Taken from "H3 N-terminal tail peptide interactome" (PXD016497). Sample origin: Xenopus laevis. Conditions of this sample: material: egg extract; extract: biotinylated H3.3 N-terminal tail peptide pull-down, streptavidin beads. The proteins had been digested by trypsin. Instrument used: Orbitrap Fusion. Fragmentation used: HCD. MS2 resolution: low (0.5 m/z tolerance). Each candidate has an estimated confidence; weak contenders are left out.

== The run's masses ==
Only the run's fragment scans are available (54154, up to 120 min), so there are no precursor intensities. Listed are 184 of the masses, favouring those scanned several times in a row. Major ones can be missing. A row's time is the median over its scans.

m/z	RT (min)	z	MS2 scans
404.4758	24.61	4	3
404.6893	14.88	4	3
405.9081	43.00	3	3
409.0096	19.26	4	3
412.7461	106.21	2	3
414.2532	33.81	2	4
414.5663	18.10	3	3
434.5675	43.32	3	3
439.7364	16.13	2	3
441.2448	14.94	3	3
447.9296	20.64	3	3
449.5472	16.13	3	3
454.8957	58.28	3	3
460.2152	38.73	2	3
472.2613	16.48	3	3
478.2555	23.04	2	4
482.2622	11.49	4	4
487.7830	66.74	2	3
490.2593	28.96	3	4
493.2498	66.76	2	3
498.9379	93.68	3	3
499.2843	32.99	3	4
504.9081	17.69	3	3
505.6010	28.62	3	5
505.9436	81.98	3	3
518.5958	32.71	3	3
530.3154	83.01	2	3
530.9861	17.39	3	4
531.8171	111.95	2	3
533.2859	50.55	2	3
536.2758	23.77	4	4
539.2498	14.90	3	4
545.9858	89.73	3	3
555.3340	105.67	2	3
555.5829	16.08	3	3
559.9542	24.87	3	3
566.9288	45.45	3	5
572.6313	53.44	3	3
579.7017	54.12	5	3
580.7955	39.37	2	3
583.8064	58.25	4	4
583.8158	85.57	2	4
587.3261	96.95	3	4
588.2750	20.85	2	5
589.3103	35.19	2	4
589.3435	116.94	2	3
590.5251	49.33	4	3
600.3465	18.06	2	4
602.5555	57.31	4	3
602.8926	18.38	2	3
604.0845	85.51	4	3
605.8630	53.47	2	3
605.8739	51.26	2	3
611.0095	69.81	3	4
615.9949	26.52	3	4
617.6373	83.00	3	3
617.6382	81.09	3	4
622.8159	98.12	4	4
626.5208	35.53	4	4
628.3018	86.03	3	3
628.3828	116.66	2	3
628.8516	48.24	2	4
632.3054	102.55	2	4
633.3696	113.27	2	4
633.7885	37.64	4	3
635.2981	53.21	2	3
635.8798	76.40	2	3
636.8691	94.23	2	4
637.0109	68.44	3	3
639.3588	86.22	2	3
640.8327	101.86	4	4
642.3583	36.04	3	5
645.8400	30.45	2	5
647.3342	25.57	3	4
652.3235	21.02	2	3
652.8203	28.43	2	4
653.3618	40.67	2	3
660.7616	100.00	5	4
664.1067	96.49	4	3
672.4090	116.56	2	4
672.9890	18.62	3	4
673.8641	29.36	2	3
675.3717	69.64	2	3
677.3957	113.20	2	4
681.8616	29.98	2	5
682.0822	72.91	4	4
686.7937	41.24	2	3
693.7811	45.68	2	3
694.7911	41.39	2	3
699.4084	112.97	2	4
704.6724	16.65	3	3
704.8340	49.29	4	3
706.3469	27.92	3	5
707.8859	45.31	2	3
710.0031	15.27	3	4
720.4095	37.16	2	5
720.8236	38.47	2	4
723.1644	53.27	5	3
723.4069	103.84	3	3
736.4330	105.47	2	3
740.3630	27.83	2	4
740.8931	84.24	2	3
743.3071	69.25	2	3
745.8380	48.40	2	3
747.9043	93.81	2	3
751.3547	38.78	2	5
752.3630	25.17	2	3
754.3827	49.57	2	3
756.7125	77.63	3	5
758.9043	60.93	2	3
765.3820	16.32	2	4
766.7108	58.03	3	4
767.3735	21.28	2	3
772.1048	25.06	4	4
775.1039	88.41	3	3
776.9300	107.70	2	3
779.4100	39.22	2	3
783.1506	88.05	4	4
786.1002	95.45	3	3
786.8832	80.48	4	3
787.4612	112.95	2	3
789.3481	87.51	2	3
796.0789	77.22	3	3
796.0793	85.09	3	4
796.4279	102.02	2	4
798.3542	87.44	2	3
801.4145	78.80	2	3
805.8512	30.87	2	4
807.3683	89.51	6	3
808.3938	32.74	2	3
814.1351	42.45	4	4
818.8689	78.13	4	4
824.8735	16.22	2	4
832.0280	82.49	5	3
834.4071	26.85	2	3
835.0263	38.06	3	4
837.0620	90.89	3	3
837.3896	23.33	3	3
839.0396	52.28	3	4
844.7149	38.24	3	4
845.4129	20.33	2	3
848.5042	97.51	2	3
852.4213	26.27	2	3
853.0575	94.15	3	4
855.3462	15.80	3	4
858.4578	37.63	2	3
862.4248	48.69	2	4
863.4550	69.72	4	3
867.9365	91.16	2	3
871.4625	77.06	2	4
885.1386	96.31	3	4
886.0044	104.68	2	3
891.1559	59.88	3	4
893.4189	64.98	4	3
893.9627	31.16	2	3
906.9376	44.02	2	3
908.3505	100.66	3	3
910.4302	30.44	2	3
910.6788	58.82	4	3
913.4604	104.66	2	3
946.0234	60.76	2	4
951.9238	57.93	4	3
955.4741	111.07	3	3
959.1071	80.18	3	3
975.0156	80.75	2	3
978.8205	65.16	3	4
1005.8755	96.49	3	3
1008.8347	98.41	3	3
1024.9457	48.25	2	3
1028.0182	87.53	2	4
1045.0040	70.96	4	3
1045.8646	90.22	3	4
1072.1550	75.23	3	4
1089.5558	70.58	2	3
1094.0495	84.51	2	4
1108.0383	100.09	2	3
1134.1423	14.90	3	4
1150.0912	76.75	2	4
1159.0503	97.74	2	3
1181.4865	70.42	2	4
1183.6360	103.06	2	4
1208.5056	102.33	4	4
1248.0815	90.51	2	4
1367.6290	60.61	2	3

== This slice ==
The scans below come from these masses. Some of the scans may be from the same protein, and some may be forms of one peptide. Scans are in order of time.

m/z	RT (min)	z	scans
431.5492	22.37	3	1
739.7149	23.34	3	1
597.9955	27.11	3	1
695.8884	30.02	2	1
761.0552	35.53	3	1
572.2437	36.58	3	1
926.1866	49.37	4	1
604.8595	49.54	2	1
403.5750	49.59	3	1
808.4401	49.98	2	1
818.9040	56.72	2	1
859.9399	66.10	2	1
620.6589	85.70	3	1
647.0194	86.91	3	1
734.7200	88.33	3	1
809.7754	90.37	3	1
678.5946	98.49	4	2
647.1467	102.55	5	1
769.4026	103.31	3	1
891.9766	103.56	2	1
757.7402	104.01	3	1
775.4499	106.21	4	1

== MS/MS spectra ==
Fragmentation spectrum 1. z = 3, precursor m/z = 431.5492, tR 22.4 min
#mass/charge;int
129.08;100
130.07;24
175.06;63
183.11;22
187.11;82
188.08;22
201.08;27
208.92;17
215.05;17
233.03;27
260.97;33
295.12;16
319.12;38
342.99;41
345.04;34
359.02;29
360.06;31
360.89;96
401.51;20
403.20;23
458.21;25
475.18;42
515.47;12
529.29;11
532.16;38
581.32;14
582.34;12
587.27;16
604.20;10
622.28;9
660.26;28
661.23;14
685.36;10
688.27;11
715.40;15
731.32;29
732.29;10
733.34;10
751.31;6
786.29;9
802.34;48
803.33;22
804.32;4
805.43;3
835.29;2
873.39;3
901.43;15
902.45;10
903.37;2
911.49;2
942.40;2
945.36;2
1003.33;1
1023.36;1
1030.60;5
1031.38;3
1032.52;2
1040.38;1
Suggested sequence: MMEVAAKEVER (98%)
Annotation: y1 (175.06); y7 2+ (401.51); y3 (403.20); y4 (532.16); y10 2+ (581.32); y5 (660.26); y5 M+1 (661.23); y6 (731.32); y6 M+1 (732.29); y7 (802.34); y7 M+1 (803.33); b8-NH3 (873.39); y8 (901.43); y8 M+1 (902.45); y9 (1030.60)

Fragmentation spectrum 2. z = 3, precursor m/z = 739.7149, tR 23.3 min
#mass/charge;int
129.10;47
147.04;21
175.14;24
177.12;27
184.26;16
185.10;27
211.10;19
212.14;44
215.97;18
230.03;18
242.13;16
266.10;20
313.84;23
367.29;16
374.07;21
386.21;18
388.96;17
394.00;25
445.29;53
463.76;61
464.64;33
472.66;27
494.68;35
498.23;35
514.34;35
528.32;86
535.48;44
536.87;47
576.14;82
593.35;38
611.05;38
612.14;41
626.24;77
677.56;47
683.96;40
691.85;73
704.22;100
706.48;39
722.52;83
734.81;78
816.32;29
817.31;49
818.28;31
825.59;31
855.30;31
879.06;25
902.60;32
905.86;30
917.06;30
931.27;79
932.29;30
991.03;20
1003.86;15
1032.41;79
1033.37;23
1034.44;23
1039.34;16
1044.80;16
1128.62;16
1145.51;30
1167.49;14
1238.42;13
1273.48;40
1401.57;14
Suggested sequence: QTIAHQHQQLTNLQMAAQR (99%)
Annotation: y1 (175.14); b2 (230.03); y3 (374.07); a4 (386.21); y4 (445.29); b8 2+ (472.66); b9 2+ (536.87); y5 (576.14); b10 2+ (593.35); b12-H2O 2+ (691.85); y6 (704.22); b7 (816.32); y7 (817.31); y7 M+1 (818.28); y15 2+ (902.60); y8 (931.27); y8 M+1 (932.29); y9 (1032.41); y9 M+1 (1033.37); y18 2+ (1044.80); y10 (1145.51); b10-H2O (1167.49); y11 (1273.48); y12 (1401.57)

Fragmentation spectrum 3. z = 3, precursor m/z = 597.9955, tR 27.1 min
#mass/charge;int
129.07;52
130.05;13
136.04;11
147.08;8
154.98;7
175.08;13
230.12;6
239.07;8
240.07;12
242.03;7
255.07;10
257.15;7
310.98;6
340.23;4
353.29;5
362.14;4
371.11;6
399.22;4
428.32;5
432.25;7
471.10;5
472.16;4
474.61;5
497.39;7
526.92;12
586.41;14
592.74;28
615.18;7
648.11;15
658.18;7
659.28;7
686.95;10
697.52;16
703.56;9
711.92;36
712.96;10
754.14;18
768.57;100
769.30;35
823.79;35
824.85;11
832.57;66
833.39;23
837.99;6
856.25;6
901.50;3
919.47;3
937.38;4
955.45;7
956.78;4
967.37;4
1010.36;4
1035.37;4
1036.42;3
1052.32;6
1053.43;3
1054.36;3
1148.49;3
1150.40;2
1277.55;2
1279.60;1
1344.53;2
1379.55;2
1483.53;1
Suggested sequence: KQLQEIYTLSEQRR (99%)
Annotation: b2 2+ (129.07); Y immonium (136.04); y1 (175.08); y3 2+ (230.12); b2-H2O (239.07); b2-NH3 (240.07); b2 (257.15); b3-NH3 (353.29); y8 2+ (526.92); y10 2+ (648.11); y11 2+ (711.92); y12 2+ (768.57); y13-H2O 2+ or y13-NH3 2+ (823.79); y13 2+ (832.57)

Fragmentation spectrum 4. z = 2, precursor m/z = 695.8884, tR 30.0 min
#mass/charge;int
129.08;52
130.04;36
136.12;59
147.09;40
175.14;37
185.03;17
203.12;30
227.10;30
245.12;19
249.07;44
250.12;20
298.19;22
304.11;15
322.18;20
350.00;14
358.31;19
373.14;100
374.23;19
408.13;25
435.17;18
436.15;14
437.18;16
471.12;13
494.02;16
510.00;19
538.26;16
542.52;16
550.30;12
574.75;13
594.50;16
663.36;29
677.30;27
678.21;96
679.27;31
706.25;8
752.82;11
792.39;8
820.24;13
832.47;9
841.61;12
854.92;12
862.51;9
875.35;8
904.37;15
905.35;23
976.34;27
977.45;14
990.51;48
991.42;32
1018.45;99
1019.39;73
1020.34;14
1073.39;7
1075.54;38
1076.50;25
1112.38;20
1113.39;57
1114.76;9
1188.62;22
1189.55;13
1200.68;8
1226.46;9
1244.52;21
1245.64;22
Suggested sequence: TTIVNRYGLPEK (99%)
Annotation: y1-H2O (129.08); Y immonium (136.12); y1 (147.09); a2 (175.14); b2-H2O (185.03); b2 (203.12); b3-H2O (298.19); y3 (373.14); y3 M+1 (374.23); y9 2+ (538.26); y6 (706.25); y7 (862.51); b8 (905.35); y8 (976.34); y8 M+1 (977.45); b9 (1018.45); b9 M+1 (1019.39); y9 (1075.54); y9 M+1 (1076.50); y10 (1188.62); y10 M+1 (1189.55); b11-H2O (1226.46); b11 (1244.52)

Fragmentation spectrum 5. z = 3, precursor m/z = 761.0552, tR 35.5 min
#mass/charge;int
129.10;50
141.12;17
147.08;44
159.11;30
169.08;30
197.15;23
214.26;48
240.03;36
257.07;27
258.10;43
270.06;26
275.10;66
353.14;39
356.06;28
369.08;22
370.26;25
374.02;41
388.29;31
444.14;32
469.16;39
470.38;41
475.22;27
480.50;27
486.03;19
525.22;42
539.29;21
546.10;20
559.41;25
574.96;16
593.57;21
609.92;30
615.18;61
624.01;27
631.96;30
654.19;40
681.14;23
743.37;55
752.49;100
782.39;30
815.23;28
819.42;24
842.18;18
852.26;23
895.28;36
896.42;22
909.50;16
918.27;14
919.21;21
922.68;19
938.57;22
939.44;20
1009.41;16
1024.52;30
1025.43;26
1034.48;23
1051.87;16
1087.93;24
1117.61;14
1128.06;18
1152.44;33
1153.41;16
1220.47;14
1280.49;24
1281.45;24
Suggested sequence: none found

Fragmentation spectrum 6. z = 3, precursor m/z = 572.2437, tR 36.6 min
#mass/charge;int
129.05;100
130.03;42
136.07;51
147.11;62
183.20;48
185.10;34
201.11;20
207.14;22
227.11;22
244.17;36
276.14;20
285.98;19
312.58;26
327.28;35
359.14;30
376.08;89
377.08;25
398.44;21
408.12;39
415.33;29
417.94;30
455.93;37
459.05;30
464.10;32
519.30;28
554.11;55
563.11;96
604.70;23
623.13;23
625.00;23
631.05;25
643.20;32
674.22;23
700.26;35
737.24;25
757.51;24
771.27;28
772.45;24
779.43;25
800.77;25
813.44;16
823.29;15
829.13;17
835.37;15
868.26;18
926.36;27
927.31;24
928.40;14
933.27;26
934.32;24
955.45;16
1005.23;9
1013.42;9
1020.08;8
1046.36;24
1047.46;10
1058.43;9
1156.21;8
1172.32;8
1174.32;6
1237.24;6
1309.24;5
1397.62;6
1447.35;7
Suggested sequence: NAGYHDMPEYENFK (99%)
Annotation: y1-H2O (129.05); Y immonium (136.07); y1 (147.11); y2-H2O (276.14); y3 (408.12); y6 2+ (415.33); y7 2+ (464.10); y4-H2O (519.30); y5 (700.26); y11 2+ (737.24); b7-H2O (771.27); y13 2+ (800.77); y6 (829.13); b8-H2O (868.26); y7 (926.36); y9 (1172.32); y10 (1309.24)

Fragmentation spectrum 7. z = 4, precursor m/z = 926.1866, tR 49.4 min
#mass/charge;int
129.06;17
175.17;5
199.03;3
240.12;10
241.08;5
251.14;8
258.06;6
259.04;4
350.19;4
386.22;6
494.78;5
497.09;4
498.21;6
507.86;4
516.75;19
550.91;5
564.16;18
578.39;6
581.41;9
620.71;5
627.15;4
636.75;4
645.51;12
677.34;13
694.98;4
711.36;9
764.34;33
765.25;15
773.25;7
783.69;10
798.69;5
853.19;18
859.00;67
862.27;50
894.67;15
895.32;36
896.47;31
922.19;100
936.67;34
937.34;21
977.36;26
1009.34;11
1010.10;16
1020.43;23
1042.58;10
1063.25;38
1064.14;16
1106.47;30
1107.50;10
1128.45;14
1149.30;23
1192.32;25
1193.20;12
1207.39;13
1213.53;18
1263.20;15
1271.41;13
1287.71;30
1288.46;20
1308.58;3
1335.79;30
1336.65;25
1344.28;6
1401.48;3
Suggested sequence: KEKEEEELLPESERPEMLSEQEHMSISGSSAR (99%)
Annotation: y1 (175.17); b2-H2O (240.12); b2 (258.06); b3 (386.22); b4-H2O (497.09); b4-NH3 (498.21); y10 2+ (516.75); y6 (564.16); y11 2+ (581.41); y12 2+ (645.51); y7 (677.34); y19 3+ (711.36); y8 (764.34); y8 M+1 (765.25); b6 (773.25); y21 3+ (783.69); y23 3+ (859.00); y9 (895.32); b23 3+ (936.67); b16 2+ or y26 3+ (977.36); b25 3+ (1009.34); y27 3+ (1020.43); b17 2+ (1042.58); y28 3+ (1063.25); y29 3+ (1106.47); b9 (1128.45); b20 2+ or b10-H2O (1207.39); b21 2+ or y12-H2O (1271.41); y23 2+ (1287.71); b22 2+ (1335.79); y24 2+ (1344.28); y13-NH3 (1401.48)

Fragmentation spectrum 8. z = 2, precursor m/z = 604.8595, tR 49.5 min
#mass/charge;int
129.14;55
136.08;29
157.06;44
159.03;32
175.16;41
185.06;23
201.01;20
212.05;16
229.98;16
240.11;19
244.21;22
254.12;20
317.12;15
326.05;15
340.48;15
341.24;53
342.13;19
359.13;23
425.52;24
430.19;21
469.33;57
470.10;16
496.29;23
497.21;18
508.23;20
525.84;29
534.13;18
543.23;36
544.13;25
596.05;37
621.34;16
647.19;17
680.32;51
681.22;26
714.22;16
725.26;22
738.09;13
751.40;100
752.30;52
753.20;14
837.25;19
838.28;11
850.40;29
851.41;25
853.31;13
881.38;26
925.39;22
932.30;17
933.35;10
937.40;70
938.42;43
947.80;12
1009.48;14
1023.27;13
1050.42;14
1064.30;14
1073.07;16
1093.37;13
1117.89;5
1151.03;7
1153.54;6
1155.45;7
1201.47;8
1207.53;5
Suggested sequence: GTISVAHLLAAR (99%)
Annotation: y1-H2O (157.06); b2 (159.03); y1 (175.16); a3 (244.21); b3-H2O (254.12); y3 (317.12); b4 (359.13); y4 (430.19); y9 2+ (469.33); y10 2+ (525.84); y5 (543.23); precursor-H2O 2+ (596.05); y6 (680.32); y6 M+1 (681.22); y7 (751.40); y7 M+1 (752.30); y8 (850.40); y9 (937.40); y9 M+1 (938.42); y10 (1050.42)

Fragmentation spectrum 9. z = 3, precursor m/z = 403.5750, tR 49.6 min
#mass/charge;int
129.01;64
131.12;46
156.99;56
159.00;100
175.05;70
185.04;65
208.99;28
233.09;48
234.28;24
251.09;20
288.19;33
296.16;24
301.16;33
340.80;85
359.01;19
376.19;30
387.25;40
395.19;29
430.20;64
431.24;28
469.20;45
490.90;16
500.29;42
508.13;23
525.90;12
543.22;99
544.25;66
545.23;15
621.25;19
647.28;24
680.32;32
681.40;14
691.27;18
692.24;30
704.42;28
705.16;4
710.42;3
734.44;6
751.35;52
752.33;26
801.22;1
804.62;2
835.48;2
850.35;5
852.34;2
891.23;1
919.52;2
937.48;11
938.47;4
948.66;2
Same neutral mass as scan 8, in a different charge state and at about the same time. Shared peaks include scan 8's y4, y5, y6, y7, y8, y9, y9 2+ and y10 2+.
Suggested sequence: GTISVAHLLAAR (99%)
Annotation: a2 (131.12); y1-H2O (156.99); b2 (159.00); y1 (175.05); y7 3+ (251.09); y6 2+ (340.80); b4 (359.01); y7 2+ (376.19); y4 (430.20); y9 2+ (469.20); y10 2+ (525.90); y5 (543.22); y6 (680.32); y6 M+1 (681.40); y7-NH3 (734.44); y7 (751.35); y7 M+1 (752.33); y8 (850.35); y9-H2O (919.52); y9 (937.48); y9 M+1 (938.47)

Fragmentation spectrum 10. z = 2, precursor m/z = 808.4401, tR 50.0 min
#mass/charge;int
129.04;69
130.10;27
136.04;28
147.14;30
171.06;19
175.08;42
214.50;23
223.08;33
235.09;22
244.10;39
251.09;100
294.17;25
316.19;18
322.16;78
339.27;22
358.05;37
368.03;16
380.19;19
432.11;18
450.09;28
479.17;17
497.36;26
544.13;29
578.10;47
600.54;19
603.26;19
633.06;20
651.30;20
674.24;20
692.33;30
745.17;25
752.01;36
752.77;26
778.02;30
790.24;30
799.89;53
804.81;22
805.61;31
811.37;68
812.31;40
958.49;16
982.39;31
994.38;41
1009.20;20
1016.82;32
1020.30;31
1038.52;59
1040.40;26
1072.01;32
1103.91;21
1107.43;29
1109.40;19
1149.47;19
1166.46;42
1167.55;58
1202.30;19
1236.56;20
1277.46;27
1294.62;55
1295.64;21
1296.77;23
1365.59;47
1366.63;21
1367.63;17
Suggested sequence: (+42.01)-AHAQQGGLPAVQAGLR (95%)
Annotation: y1 (175.08); a2 (223.08); b2 (251.09); a3 (294.17); b3 (322.16); b4-H2O (432.11); b4 (450.09); y5 (544.13); b5 (578.10); b7-H2O (674.24); b7 (692.33); y15 2+ (752.01); y8 (811.37); y8 M+1 (812.31); y11 (1038.52); y12-NH3 (1149.47); y12 (1166.46); y13 (1294.62); y13 M+1 (1295.64); y14 (1365.59); y14 M+1 (1366.63)

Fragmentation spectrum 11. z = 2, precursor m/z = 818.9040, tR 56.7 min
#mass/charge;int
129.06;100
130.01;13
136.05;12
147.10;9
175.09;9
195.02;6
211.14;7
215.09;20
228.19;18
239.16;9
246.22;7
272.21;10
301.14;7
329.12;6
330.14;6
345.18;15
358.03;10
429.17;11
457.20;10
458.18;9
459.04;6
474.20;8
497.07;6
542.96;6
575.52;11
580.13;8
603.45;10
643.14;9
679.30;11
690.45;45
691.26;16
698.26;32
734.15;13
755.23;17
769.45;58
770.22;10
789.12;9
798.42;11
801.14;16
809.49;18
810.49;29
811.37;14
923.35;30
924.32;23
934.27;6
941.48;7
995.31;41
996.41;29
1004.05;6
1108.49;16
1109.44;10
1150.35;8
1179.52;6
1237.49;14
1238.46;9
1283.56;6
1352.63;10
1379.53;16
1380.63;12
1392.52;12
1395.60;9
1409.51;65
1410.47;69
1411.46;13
Suggested sequence: VKGDEIFNMEEGIR (99%)
Annotation: y1 (175.09); b2-NH3 (211.14); b2 (228.19); y3 (345.18); y4-NH3 (457.20); y4 (474.20); y6 (734.15); y13 2+ (769.45); y8 (995.31); y8 M+1 (996.41); y9 (1108.49); y9 M+1 (1109.44); y10 (1237.49); y10 M+1 (1238.46); y11 (1352.63); y12-NH3 (1392.52); y12 (1409.51); y12 M+1 (1410.47)

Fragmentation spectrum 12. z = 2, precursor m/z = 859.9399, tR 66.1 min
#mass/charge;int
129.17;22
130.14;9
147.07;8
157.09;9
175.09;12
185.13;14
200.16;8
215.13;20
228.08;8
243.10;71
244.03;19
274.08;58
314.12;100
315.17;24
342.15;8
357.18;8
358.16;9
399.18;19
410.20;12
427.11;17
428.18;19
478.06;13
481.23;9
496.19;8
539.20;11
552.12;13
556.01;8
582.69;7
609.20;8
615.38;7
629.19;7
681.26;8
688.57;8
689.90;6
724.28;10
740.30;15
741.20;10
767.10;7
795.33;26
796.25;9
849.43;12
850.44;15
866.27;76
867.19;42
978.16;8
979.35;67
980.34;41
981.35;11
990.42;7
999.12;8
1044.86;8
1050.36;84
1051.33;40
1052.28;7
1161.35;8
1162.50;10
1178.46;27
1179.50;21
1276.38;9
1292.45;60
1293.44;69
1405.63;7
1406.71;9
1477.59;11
Suggested sequence: IEAINQAIANEYDVR (99%)
Annotation: y1-H2O (157.09); y1 (175.09); a2 (215.13); b2 (243.10); y2 (274.08); b3 (314.12); a4 (399.18); b4 (427.11); y8-H2O 2+ (481.23); y4 (552.12); y5 (681.26); b7 (740.30); y6 (795.33); y6 M+1 (796.25); y7 (866.27); y7 M+1 (867.19); y8 (979.35); y8 M+1 (980.34); y9 (1050.36); y9 M+1 (1051.33); y10-NH3 (1161.35); y10 (1178.46); y10 M+1 (1179.50); y11 (1292.45); y12 (1405.63)

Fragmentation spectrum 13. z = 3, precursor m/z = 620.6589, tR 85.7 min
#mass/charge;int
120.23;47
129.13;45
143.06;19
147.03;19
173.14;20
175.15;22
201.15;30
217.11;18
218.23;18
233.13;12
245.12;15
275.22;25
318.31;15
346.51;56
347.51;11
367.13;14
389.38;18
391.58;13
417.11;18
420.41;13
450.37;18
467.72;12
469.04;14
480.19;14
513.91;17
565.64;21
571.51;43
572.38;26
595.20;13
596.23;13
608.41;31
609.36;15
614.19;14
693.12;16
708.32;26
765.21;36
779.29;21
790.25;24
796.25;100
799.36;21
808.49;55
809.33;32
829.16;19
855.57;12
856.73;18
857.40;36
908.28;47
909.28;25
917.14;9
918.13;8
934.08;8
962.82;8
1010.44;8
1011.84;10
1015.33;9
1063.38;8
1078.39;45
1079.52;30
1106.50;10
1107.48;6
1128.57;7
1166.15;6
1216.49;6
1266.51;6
Suggested sequence: FPSLSLHGIEGAFSAAGAK (99%)
Annotation: F immonium (120.23); y1-H2O (129.13); y1 (147.03); a2 (217.11); b2 (245.12); y3 (275.22); b7 2+ (391.58); y5 (417.11); b8 2+ (420.41); b9-H2O 2+ (467.72); y18 3+ (571.51); b12-H2O 2+ (596.23); y13 2+ (608.41); y15 2+ (708.32); y16 2+ (765.21); y9 (779.29); y17-H2O 2+ (799.36); y17 2+ (808.49); y18 2+ (856.73); y10 (908.28); y10 M+1 (909.28); b10-H2O (1063.38); y12 (1078.39); y12 M+1 (1079.52)

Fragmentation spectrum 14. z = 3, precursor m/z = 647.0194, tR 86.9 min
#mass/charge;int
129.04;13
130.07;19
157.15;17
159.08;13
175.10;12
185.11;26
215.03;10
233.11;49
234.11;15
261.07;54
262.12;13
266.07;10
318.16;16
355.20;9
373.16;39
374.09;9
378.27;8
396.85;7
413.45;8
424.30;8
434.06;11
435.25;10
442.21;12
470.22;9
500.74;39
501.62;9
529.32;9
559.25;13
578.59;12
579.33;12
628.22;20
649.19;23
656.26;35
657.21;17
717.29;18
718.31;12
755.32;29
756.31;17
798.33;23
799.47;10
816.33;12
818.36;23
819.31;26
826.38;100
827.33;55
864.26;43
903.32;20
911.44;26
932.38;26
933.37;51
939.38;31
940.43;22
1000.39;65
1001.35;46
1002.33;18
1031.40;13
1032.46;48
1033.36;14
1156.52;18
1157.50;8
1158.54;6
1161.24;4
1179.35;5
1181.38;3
Suggested sequence: RLAEWVAIPSVSAWPEK (99%)
Annotation: a1 or y1-H2O (129.04); W immonium (159.08); y3-H2O (355.20); y3 (373.16); y3 M+1 (374.09); b6 2+ (378.27); b7 2+ (413.45); a4 (442.21); b4 or b8 2+ (470.22); y9 2+ (500.74); y4 (559.25); a5 (628.22); b5 (656.26); b5 M+1 (657.21); y6 (717.29); b6 (755.32); b6 M+1 (756.31); y7-H2O or a7 (798.33); y7 (816.33); b7 (826.38); b7 M+1 (827.33); y8 (903.32); b8 (939.38); b8 M+1 (940.43); y9 (1000.39); y9 M+1 (1001.35)

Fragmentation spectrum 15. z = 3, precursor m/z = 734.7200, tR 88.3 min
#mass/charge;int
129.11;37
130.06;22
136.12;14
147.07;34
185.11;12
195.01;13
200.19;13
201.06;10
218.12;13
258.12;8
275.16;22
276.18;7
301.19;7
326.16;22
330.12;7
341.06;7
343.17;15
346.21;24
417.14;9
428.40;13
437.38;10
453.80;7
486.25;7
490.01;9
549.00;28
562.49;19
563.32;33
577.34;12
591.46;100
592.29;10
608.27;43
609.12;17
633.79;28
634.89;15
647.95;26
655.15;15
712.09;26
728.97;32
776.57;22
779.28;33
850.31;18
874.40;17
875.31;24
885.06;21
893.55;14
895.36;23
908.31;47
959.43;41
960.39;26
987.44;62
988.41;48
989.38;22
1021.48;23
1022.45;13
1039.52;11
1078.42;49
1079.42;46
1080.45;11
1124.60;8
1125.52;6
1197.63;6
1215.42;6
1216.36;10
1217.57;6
Against scan 13, the neutral mass is about 342.18 Da heavier. Recurring here: that scan's y1, y3, y5, y9, y10, y12 and y13 2+. Shifted by that mass, divided by the ion's charge: that scan's b8 2+ to 591.46 (b10 2+ here).
Suggested sequence: WRFPSLSLHGIEGAFSAAGAK (99%)
Annotation: y1-H2O (129.11); y1 (147.07); y2 (218.12); y3-NH3 (258.12); y3 (275.16); y7 2+ or b2-NH3 (326.16); b2 (343.17); y4 (346.21); y5 (417.14); y6-H2O (486.25); b10 2+ (591.46); y13 2+ (608.27); b11 2+ (647.95); precursor-H2O 3+ (728.97); b14 2+ (776.57); y9 (779.28); b15 2+ (850.31); b7 (874.40); b16 2+ (893.55); y10 (908.31); a8 (959.43); b8 (987.44); b8 M+1 (988.41); y11 (1021.48); y11 M+1 (1022.45); y12 (1078.42); b9 (1124.60); b9 M+1 (1125.52); y13-H2O (1197.63); y13 (1215.42)

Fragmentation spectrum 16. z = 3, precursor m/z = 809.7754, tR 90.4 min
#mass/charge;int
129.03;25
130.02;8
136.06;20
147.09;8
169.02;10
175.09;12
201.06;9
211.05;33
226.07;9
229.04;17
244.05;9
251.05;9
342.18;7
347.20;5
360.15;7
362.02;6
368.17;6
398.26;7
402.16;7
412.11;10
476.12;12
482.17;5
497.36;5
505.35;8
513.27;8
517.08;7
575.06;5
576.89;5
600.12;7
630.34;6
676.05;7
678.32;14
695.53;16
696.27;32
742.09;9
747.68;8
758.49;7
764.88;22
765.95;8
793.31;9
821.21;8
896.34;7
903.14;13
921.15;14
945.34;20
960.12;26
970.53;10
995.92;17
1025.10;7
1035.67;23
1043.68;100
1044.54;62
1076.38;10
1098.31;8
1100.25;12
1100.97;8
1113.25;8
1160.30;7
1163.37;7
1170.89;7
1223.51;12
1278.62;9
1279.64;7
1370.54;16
Suggested sequence: (+42.01)-SVLPALFEHIDKNQDLYVKR (99%)
Annotation: Y immonium (136.06); y1 (175.09); a2 (201.06); b2-H2O (211.05); b2 (229.04); b3 (342.18); y3 (402.16); y5 (678.32); y11 2+ or y17 3+ (696.27); y12 2+ (764.88); y6 (793.31); y14 2+ (903.14); y17 2+ (1043.68); y18 2+ (1100.25); y10 (1278.62); y10 M+1 (1279.64)

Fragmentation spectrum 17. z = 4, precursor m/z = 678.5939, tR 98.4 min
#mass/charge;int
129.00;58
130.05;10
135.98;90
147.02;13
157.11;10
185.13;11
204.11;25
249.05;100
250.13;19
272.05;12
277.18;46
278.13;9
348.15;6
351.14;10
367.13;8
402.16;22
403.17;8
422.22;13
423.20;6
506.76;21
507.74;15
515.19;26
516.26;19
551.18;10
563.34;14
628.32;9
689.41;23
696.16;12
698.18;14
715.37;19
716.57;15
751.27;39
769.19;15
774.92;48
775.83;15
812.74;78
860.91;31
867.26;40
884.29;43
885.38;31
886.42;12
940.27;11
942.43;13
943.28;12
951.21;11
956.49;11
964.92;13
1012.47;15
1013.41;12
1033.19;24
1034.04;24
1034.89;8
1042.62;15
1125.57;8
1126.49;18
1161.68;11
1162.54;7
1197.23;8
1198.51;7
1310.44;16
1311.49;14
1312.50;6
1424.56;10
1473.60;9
Suggested sequence: IYIASVHQDLSDEDIKSVFEAFGK (99%)
Annotation: y1-H2O (129.00); Y immonium (135.98); y1 (147.02); y2 (204.11); a2 (249.05); b2 (277.18); y3 (351.14); y4 (422.22); y9 2+ (506.76); y5 (551.18); y10 2+ (563.34); y6 (698.18); y20 3+ (751.27); y21 3+ (774.92); y22 3+ (812.74); y8 (884.29); y8 M+1 (885.38); y17 2+ (964.92); y9 (1012.47); y18 2+ (1033.19); y10 (1125.57); y20 2+ (1126.49); y21 2+ (1161.68)

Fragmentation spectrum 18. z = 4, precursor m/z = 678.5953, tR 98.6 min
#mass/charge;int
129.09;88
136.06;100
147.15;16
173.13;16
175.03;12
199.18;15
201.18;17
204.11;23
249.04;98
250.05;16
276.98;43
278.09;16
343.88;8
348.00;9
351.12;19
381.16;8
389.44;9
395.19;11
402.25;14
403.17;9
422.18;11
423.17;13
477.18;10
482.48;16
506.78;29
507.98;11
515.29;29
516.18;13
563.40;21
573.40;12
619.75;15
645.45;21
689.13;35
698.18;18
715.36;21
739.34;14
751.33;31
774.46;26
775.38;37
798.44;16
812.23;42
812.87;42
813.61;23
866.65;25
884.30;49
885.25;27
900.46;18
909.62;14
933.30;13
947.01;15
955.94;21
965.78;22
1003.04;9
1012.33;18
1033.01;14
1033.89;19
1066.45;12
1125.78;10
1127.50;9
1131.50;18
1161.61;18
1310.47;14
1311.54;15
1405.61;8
Same precursor as scan 17 and at about the same time. Shared peaks include that scan's y6, y8, y9, y9 2+, y10 2+, y18 2+, y20 3+ and y21 2+.
Suggested sequence: IYIASVHQDLSDEDIKSVFEAFGK (99%)
Annotation: y1-H2O (129.09); Y immonium (136.06); y2 (204.11); a2 (249.04); b2 (276.98); y3 (351.12); y4 (422.18); y9 2+ (506.78); y10 2+ (563.40); y18 3+ (689.13); y6 (698.18); y20 3+ (751.33); y22 3+ (812.23); y23 3+ (866.65); y8 (884.30); y8 M+1 (885.25); y16 2+ (900.46); y9 (1012.33); y18 2+ (1033.01); y20 2+ (1125.78); y21 2+ (1161.61)

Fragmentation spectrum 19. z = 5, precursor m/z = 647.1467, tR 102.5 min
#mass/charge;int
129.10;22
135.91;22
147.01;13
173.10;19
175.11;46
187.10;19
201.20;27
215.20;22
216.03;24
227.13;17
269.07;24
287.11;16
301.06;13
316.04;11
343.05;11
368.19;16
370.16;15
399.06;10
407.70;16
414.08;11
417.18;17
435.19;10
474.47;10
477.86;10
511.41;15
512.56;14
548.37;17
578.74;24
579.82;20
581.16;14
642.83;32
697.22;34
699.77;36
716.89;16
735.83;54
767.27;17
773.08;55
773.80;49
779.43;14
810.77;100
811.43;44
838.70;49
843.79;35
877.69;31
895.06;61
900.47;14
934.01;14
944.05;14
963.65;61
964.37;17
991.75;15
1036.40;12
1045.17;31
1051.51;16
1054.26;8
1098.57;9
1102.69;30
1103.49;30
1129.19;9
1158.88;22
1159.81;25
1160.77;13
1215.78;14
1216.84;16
Suggested sequence: DSITNATVLLDYHLNYLKEVDQLRLER (99%)
Annotation: Y immonium (135.91); y1 (175.11); y2-NH3 or y4 2+ (287.11); b3 (316.04); y3 or b4 (417.18); y15 3+ (642.83); y16 3+ (697.22); y17 3+ or b19 3+ (735.83); y18 3+ (773.08); y19 3+ (810.77); y13 2+ (838.70); y21 3+ (877.69); y14 2+ (895.06); y15 2+ (963.65); y16 2+ (1045.17); y17 2+ or b19 2+ (1102.69); y19 2+ (1215.78)

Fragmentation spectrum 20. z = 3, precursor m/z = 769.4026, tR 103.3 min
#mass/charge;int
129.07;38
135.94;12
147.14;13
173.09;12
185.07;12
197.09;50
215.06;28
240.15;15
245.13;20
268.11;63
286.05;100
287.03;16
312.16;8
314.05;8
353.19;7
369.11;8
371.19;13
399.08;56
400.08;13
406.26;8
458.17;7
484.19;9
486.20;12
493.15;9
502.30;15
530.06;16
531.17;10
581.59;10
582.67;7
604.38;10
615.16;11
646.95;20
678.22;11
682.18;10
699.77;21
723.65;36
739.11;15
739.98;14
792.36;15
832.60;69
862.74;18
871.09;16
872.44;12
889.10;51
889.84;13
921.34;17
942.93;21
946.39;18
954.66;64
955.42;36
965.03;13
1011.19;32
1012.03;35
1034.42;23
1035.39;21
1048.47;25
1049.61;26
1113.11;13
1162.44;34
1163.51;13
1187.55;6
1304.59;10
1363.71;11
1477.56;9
Suggested sequence: (+42.01)-ATAIMLSVDSIKLENGQSTSAK (99%)
Annotation: y1-H2O (129.07); y1 (147.14); b2-H2O (197.09); b2 (215.06); b3-H2O (268.11); b3 (286.05); a4 (371.19); b4 (399.08); b4 M+1 (400.08); y4 (406.26); y5 (493.15); b5 (530.06); y11 2+ (581.59); y7 (678.22); y13 2+ (682.18); y14 2+ (739.11); y8 (792.36); y16 2+ (832.60); y17 2+ (889.10); y9 (921.34); y18 2+ (954.66); y19 2+ (1011.19); y10 (1034.42); y11 (1162.44); y11 M+1 (1163.51); y14 (1477.56)

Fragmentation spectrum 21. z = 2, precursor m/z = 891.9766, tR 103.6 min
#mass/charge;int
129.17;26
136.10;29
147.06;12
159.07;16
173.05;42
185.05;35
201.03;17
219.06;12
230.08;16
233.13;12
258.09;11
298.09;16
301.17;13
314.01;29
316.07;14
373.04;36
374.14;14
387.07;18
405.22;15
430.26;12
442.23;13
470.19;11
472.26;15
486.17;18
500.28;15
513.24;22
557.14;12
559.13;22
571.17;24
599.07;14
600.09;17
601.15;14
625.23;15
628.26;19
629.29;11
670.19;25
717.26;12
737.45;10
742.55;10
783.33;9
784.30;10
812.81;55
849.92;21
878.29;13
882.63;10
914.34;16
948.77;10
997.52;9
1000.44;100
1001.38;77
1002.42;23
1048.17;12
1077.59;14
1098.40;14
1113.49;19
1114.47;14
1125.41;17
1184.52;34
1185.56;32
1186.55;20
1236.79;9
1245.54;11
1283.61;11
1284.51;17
Compared with scan 14, this peptide measures about 156.10 Da lighter. The peaks in common include scan 14's y3, y4, y6 and y9. Moved by the same mass: that scan's b5 to 500.28 (b4 here), b6 to 599.07 (b5 here), b7 to 670.19 (b6 here), b8 to 783.33 (b7 here).
Suggested sequence: LAEWVAIPSVSAWPEK (99%)
Annotation: y1 (147.06); W immonium (159.07); b2 (185.05); b3 (314.01); y3 (373.04); b4 (500.28); y10 2+ (557.14); y4 (559.13); a5 (571.17); b5 (599.07); b6 (670.19); y6 (717.26); b7 (783.33); y9 (1000.44); y9 M+1 (1001.38); y10 (1113.49); y10 M+1 (1114.47); y11 (1184.52); y12 (1283.61)

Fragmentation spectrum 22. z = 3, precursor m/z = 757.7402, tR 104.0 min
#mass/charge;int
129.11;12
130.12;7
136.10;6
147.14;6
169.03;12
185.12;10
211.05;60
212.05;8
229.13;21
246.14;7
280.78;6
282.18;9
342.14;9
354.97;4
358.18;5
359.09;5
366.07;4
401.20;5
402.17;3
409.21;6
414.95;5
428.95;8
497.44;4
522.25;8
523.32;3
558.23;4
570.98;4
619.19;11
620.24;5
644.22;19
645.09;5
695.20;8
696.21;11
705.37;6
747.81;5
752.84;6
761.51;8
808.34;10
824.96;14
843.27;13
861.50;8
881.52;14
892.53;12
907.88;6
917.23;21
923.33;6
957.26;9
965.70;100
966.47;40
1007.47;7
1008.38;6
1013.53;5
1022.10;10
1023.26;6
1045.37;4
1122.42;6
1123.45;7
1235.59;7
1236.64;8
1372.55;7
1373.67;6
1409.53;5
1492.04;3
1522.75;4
Against scan 16, the neutral mass is about 156.11 Da lighter. Recurring here: scan 16's b3. Moved by the same mass, divided by the ion's charge: scan 16's y3 to 246.14 (y2 here), y5 to 522.25 (y4 here), y10 to 1122.42 (y9 here), y14 2+ to 824.96 (y13 2+ here), y17 2+ to 965.70 (y16 2+ here).
Suggested sequence: (+42.01)-SVLPALFEHIDKNQDLYVK (99%)
Annotation: y1-H2O (129.11); Y immonium (136.10); y1 (147.14); b2-H2O (211.05); b2 or y2-NH3 (229.13); y2 (246.14); b3 (342.14); y3 (409.21); y4 (522.25); y4 M+1 (523.32); y5-H2O (619.19); y16 3+ (644.22); y13 2+ (824.96); y7-H2O (861.50); y14 2+ or b8-H2O (881.52); y15 2+ (917.23); y16 2+ (965.70); y8 (1007.47); y8 M+1 (1008.38); y17 2+ (1022.10); y9 (1122.42); y10 (1235.59); y11 (1372.55); y11 M+1 (1373.67)

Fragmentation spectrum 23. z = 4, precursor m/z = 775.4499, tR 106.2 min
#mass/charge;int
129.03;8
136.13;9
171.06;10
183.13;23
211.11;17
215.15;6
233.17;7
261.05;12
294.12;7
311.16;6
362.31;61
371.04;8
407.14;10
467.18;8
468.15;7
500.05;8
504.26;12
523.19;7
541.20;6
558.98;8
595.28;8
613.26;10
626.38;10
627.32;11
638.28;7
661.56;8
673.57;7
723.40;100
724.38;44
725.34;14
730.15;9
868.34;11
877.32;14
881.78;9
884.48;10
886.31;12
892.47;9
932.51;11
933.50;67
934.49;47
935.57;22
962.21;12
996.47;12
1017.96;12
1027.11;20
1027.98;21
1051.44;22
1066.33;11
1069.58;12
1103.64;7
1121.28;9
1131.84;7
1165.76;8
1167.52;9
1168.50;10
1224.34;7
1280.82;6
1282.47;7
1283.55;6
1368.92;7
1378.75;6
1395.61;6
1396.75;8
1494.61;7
Suggested sequence: LGGTTELVDIGKQKLPDGTEIPLPPVILGK (90%)
Annotation: y1-H2O (129.03); b2 (171.06); b4-H2O (311.16); y7 2+ (362.31); y9 2+ (467.18); b6-H2O (541.20); b6 (558.98); y6 (626.38); y7 (723.40); y7 M+1 (724.38); b9-H2O (868.34); b9 (886.31); y9 (933.50); y9 M+1 (934.49); b19 2+ (962.21); b20-H2O 2+ (1017.96); b20 2+ (1027.11); b12-NH3 (1167.52)

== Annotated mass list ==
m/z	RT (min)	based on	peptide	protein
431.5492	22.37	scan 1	MMEVAAKEVER	cndp2.S
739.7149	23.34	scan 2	QTIAHQHQQLTNLQMAAQR	RRM domain-containing protein (A0A974CQ70)
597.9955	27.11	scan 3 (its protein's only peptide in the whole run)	KQLQEIYTLSEQRR	ipo8.L (rests on one peptide)
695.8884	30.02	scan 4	TTIVNRYGLPEK	Thyroglobulin type-1 domain-containing protein (A0A974CS18)
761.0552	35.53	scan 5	not assigned	-
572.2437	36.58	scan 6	NAGYHDMPEYENFK	sec23a.S
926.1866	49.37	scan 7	KEKEEEELLPESERPEMLSEQEHMSISGSSAR	RRM domain-containing protein (A0A974CQ70)
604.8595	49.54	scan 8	GTISVAHLLAAR	Protein FAM98A (A0A1L8G7P0)
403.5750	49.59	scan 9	GTISVAHLLAAR	Protein FAM98A (A0A1L8G7P0)
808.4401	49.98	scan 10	(+42.01)-AHAQQGGLPAVQAGLR	ipo9.L
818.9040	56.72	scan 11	VKGDEIFNMEEGIR	ipo9.L
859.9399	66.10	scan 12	IEAINQAIANEYDVR	Protein FAM98A (A0A1L8G7P0)
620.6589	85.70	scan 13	FPSLSLHGIEGAFSAAGAK	cndp2.S
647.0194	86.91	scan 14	RLAEWVAIPSVSAWPEK	cndp2.S
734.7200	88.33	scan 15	WRFPSLSLHGIEGAFSAAGAK	cndp2.S
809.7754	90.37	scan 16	(+42.01)-SVLPALFEHIDKNQDLYVKR	cndp2.S
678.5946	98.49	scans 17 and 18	IYIASVHQDLSDEDIKSVFEAFGK	RRM domain-containing protein (A0A974CQ70)
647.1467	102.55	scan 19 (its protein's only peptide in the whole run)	DSITNATVLLDYHLNYLKEVDQLRLER	fmr1-a (or a close relative) (rests on one peptide)
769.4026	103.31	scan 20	(+42.01)-ATAIMLSVDSIKLENGQSTSAK	a variant or close relative of RRM domain-containing protein (A0A974CQ70)
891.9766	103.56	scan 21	LAEWVAIPSVSAWPEK	cndp2.S
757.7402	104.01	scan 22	(+42.01)-SVLPALFEHIDKNQDLYVK	cndp2.S
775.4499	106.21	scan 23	LGGTTELVDIGKQKLPDGTEIPLPPVILGK	a variant or close relative of cndp2.S

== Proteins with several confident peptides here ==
- Scans 1, 13, 14, 15, 16, 21, 22 and 23: 8 peptides of Cytosolic non-specific dipeptidase (cndp2.S, Q7T0R7) or of its close relatives.
- Scans 2, 7, 17, 18 and 20: 4 peptides of RRM domain-containing protein (XELAEV_18032548mg, A0A974CQ70) or of its close relatives.
- Scans 8, 9 and 12: 2 peptides of Protein FAM98A (LOC108716684, A0A1L8G7P0). These scans cover residues 204-218 and 261-272 of its 544 residues.
- Scans 10 and 11: 2 peptides of Importin 9 L homeolog isoform X1 (ipo9.L, A0A8J0UEZ2). These scans cover residues 2-17 and 877-890 of its 1034 residues.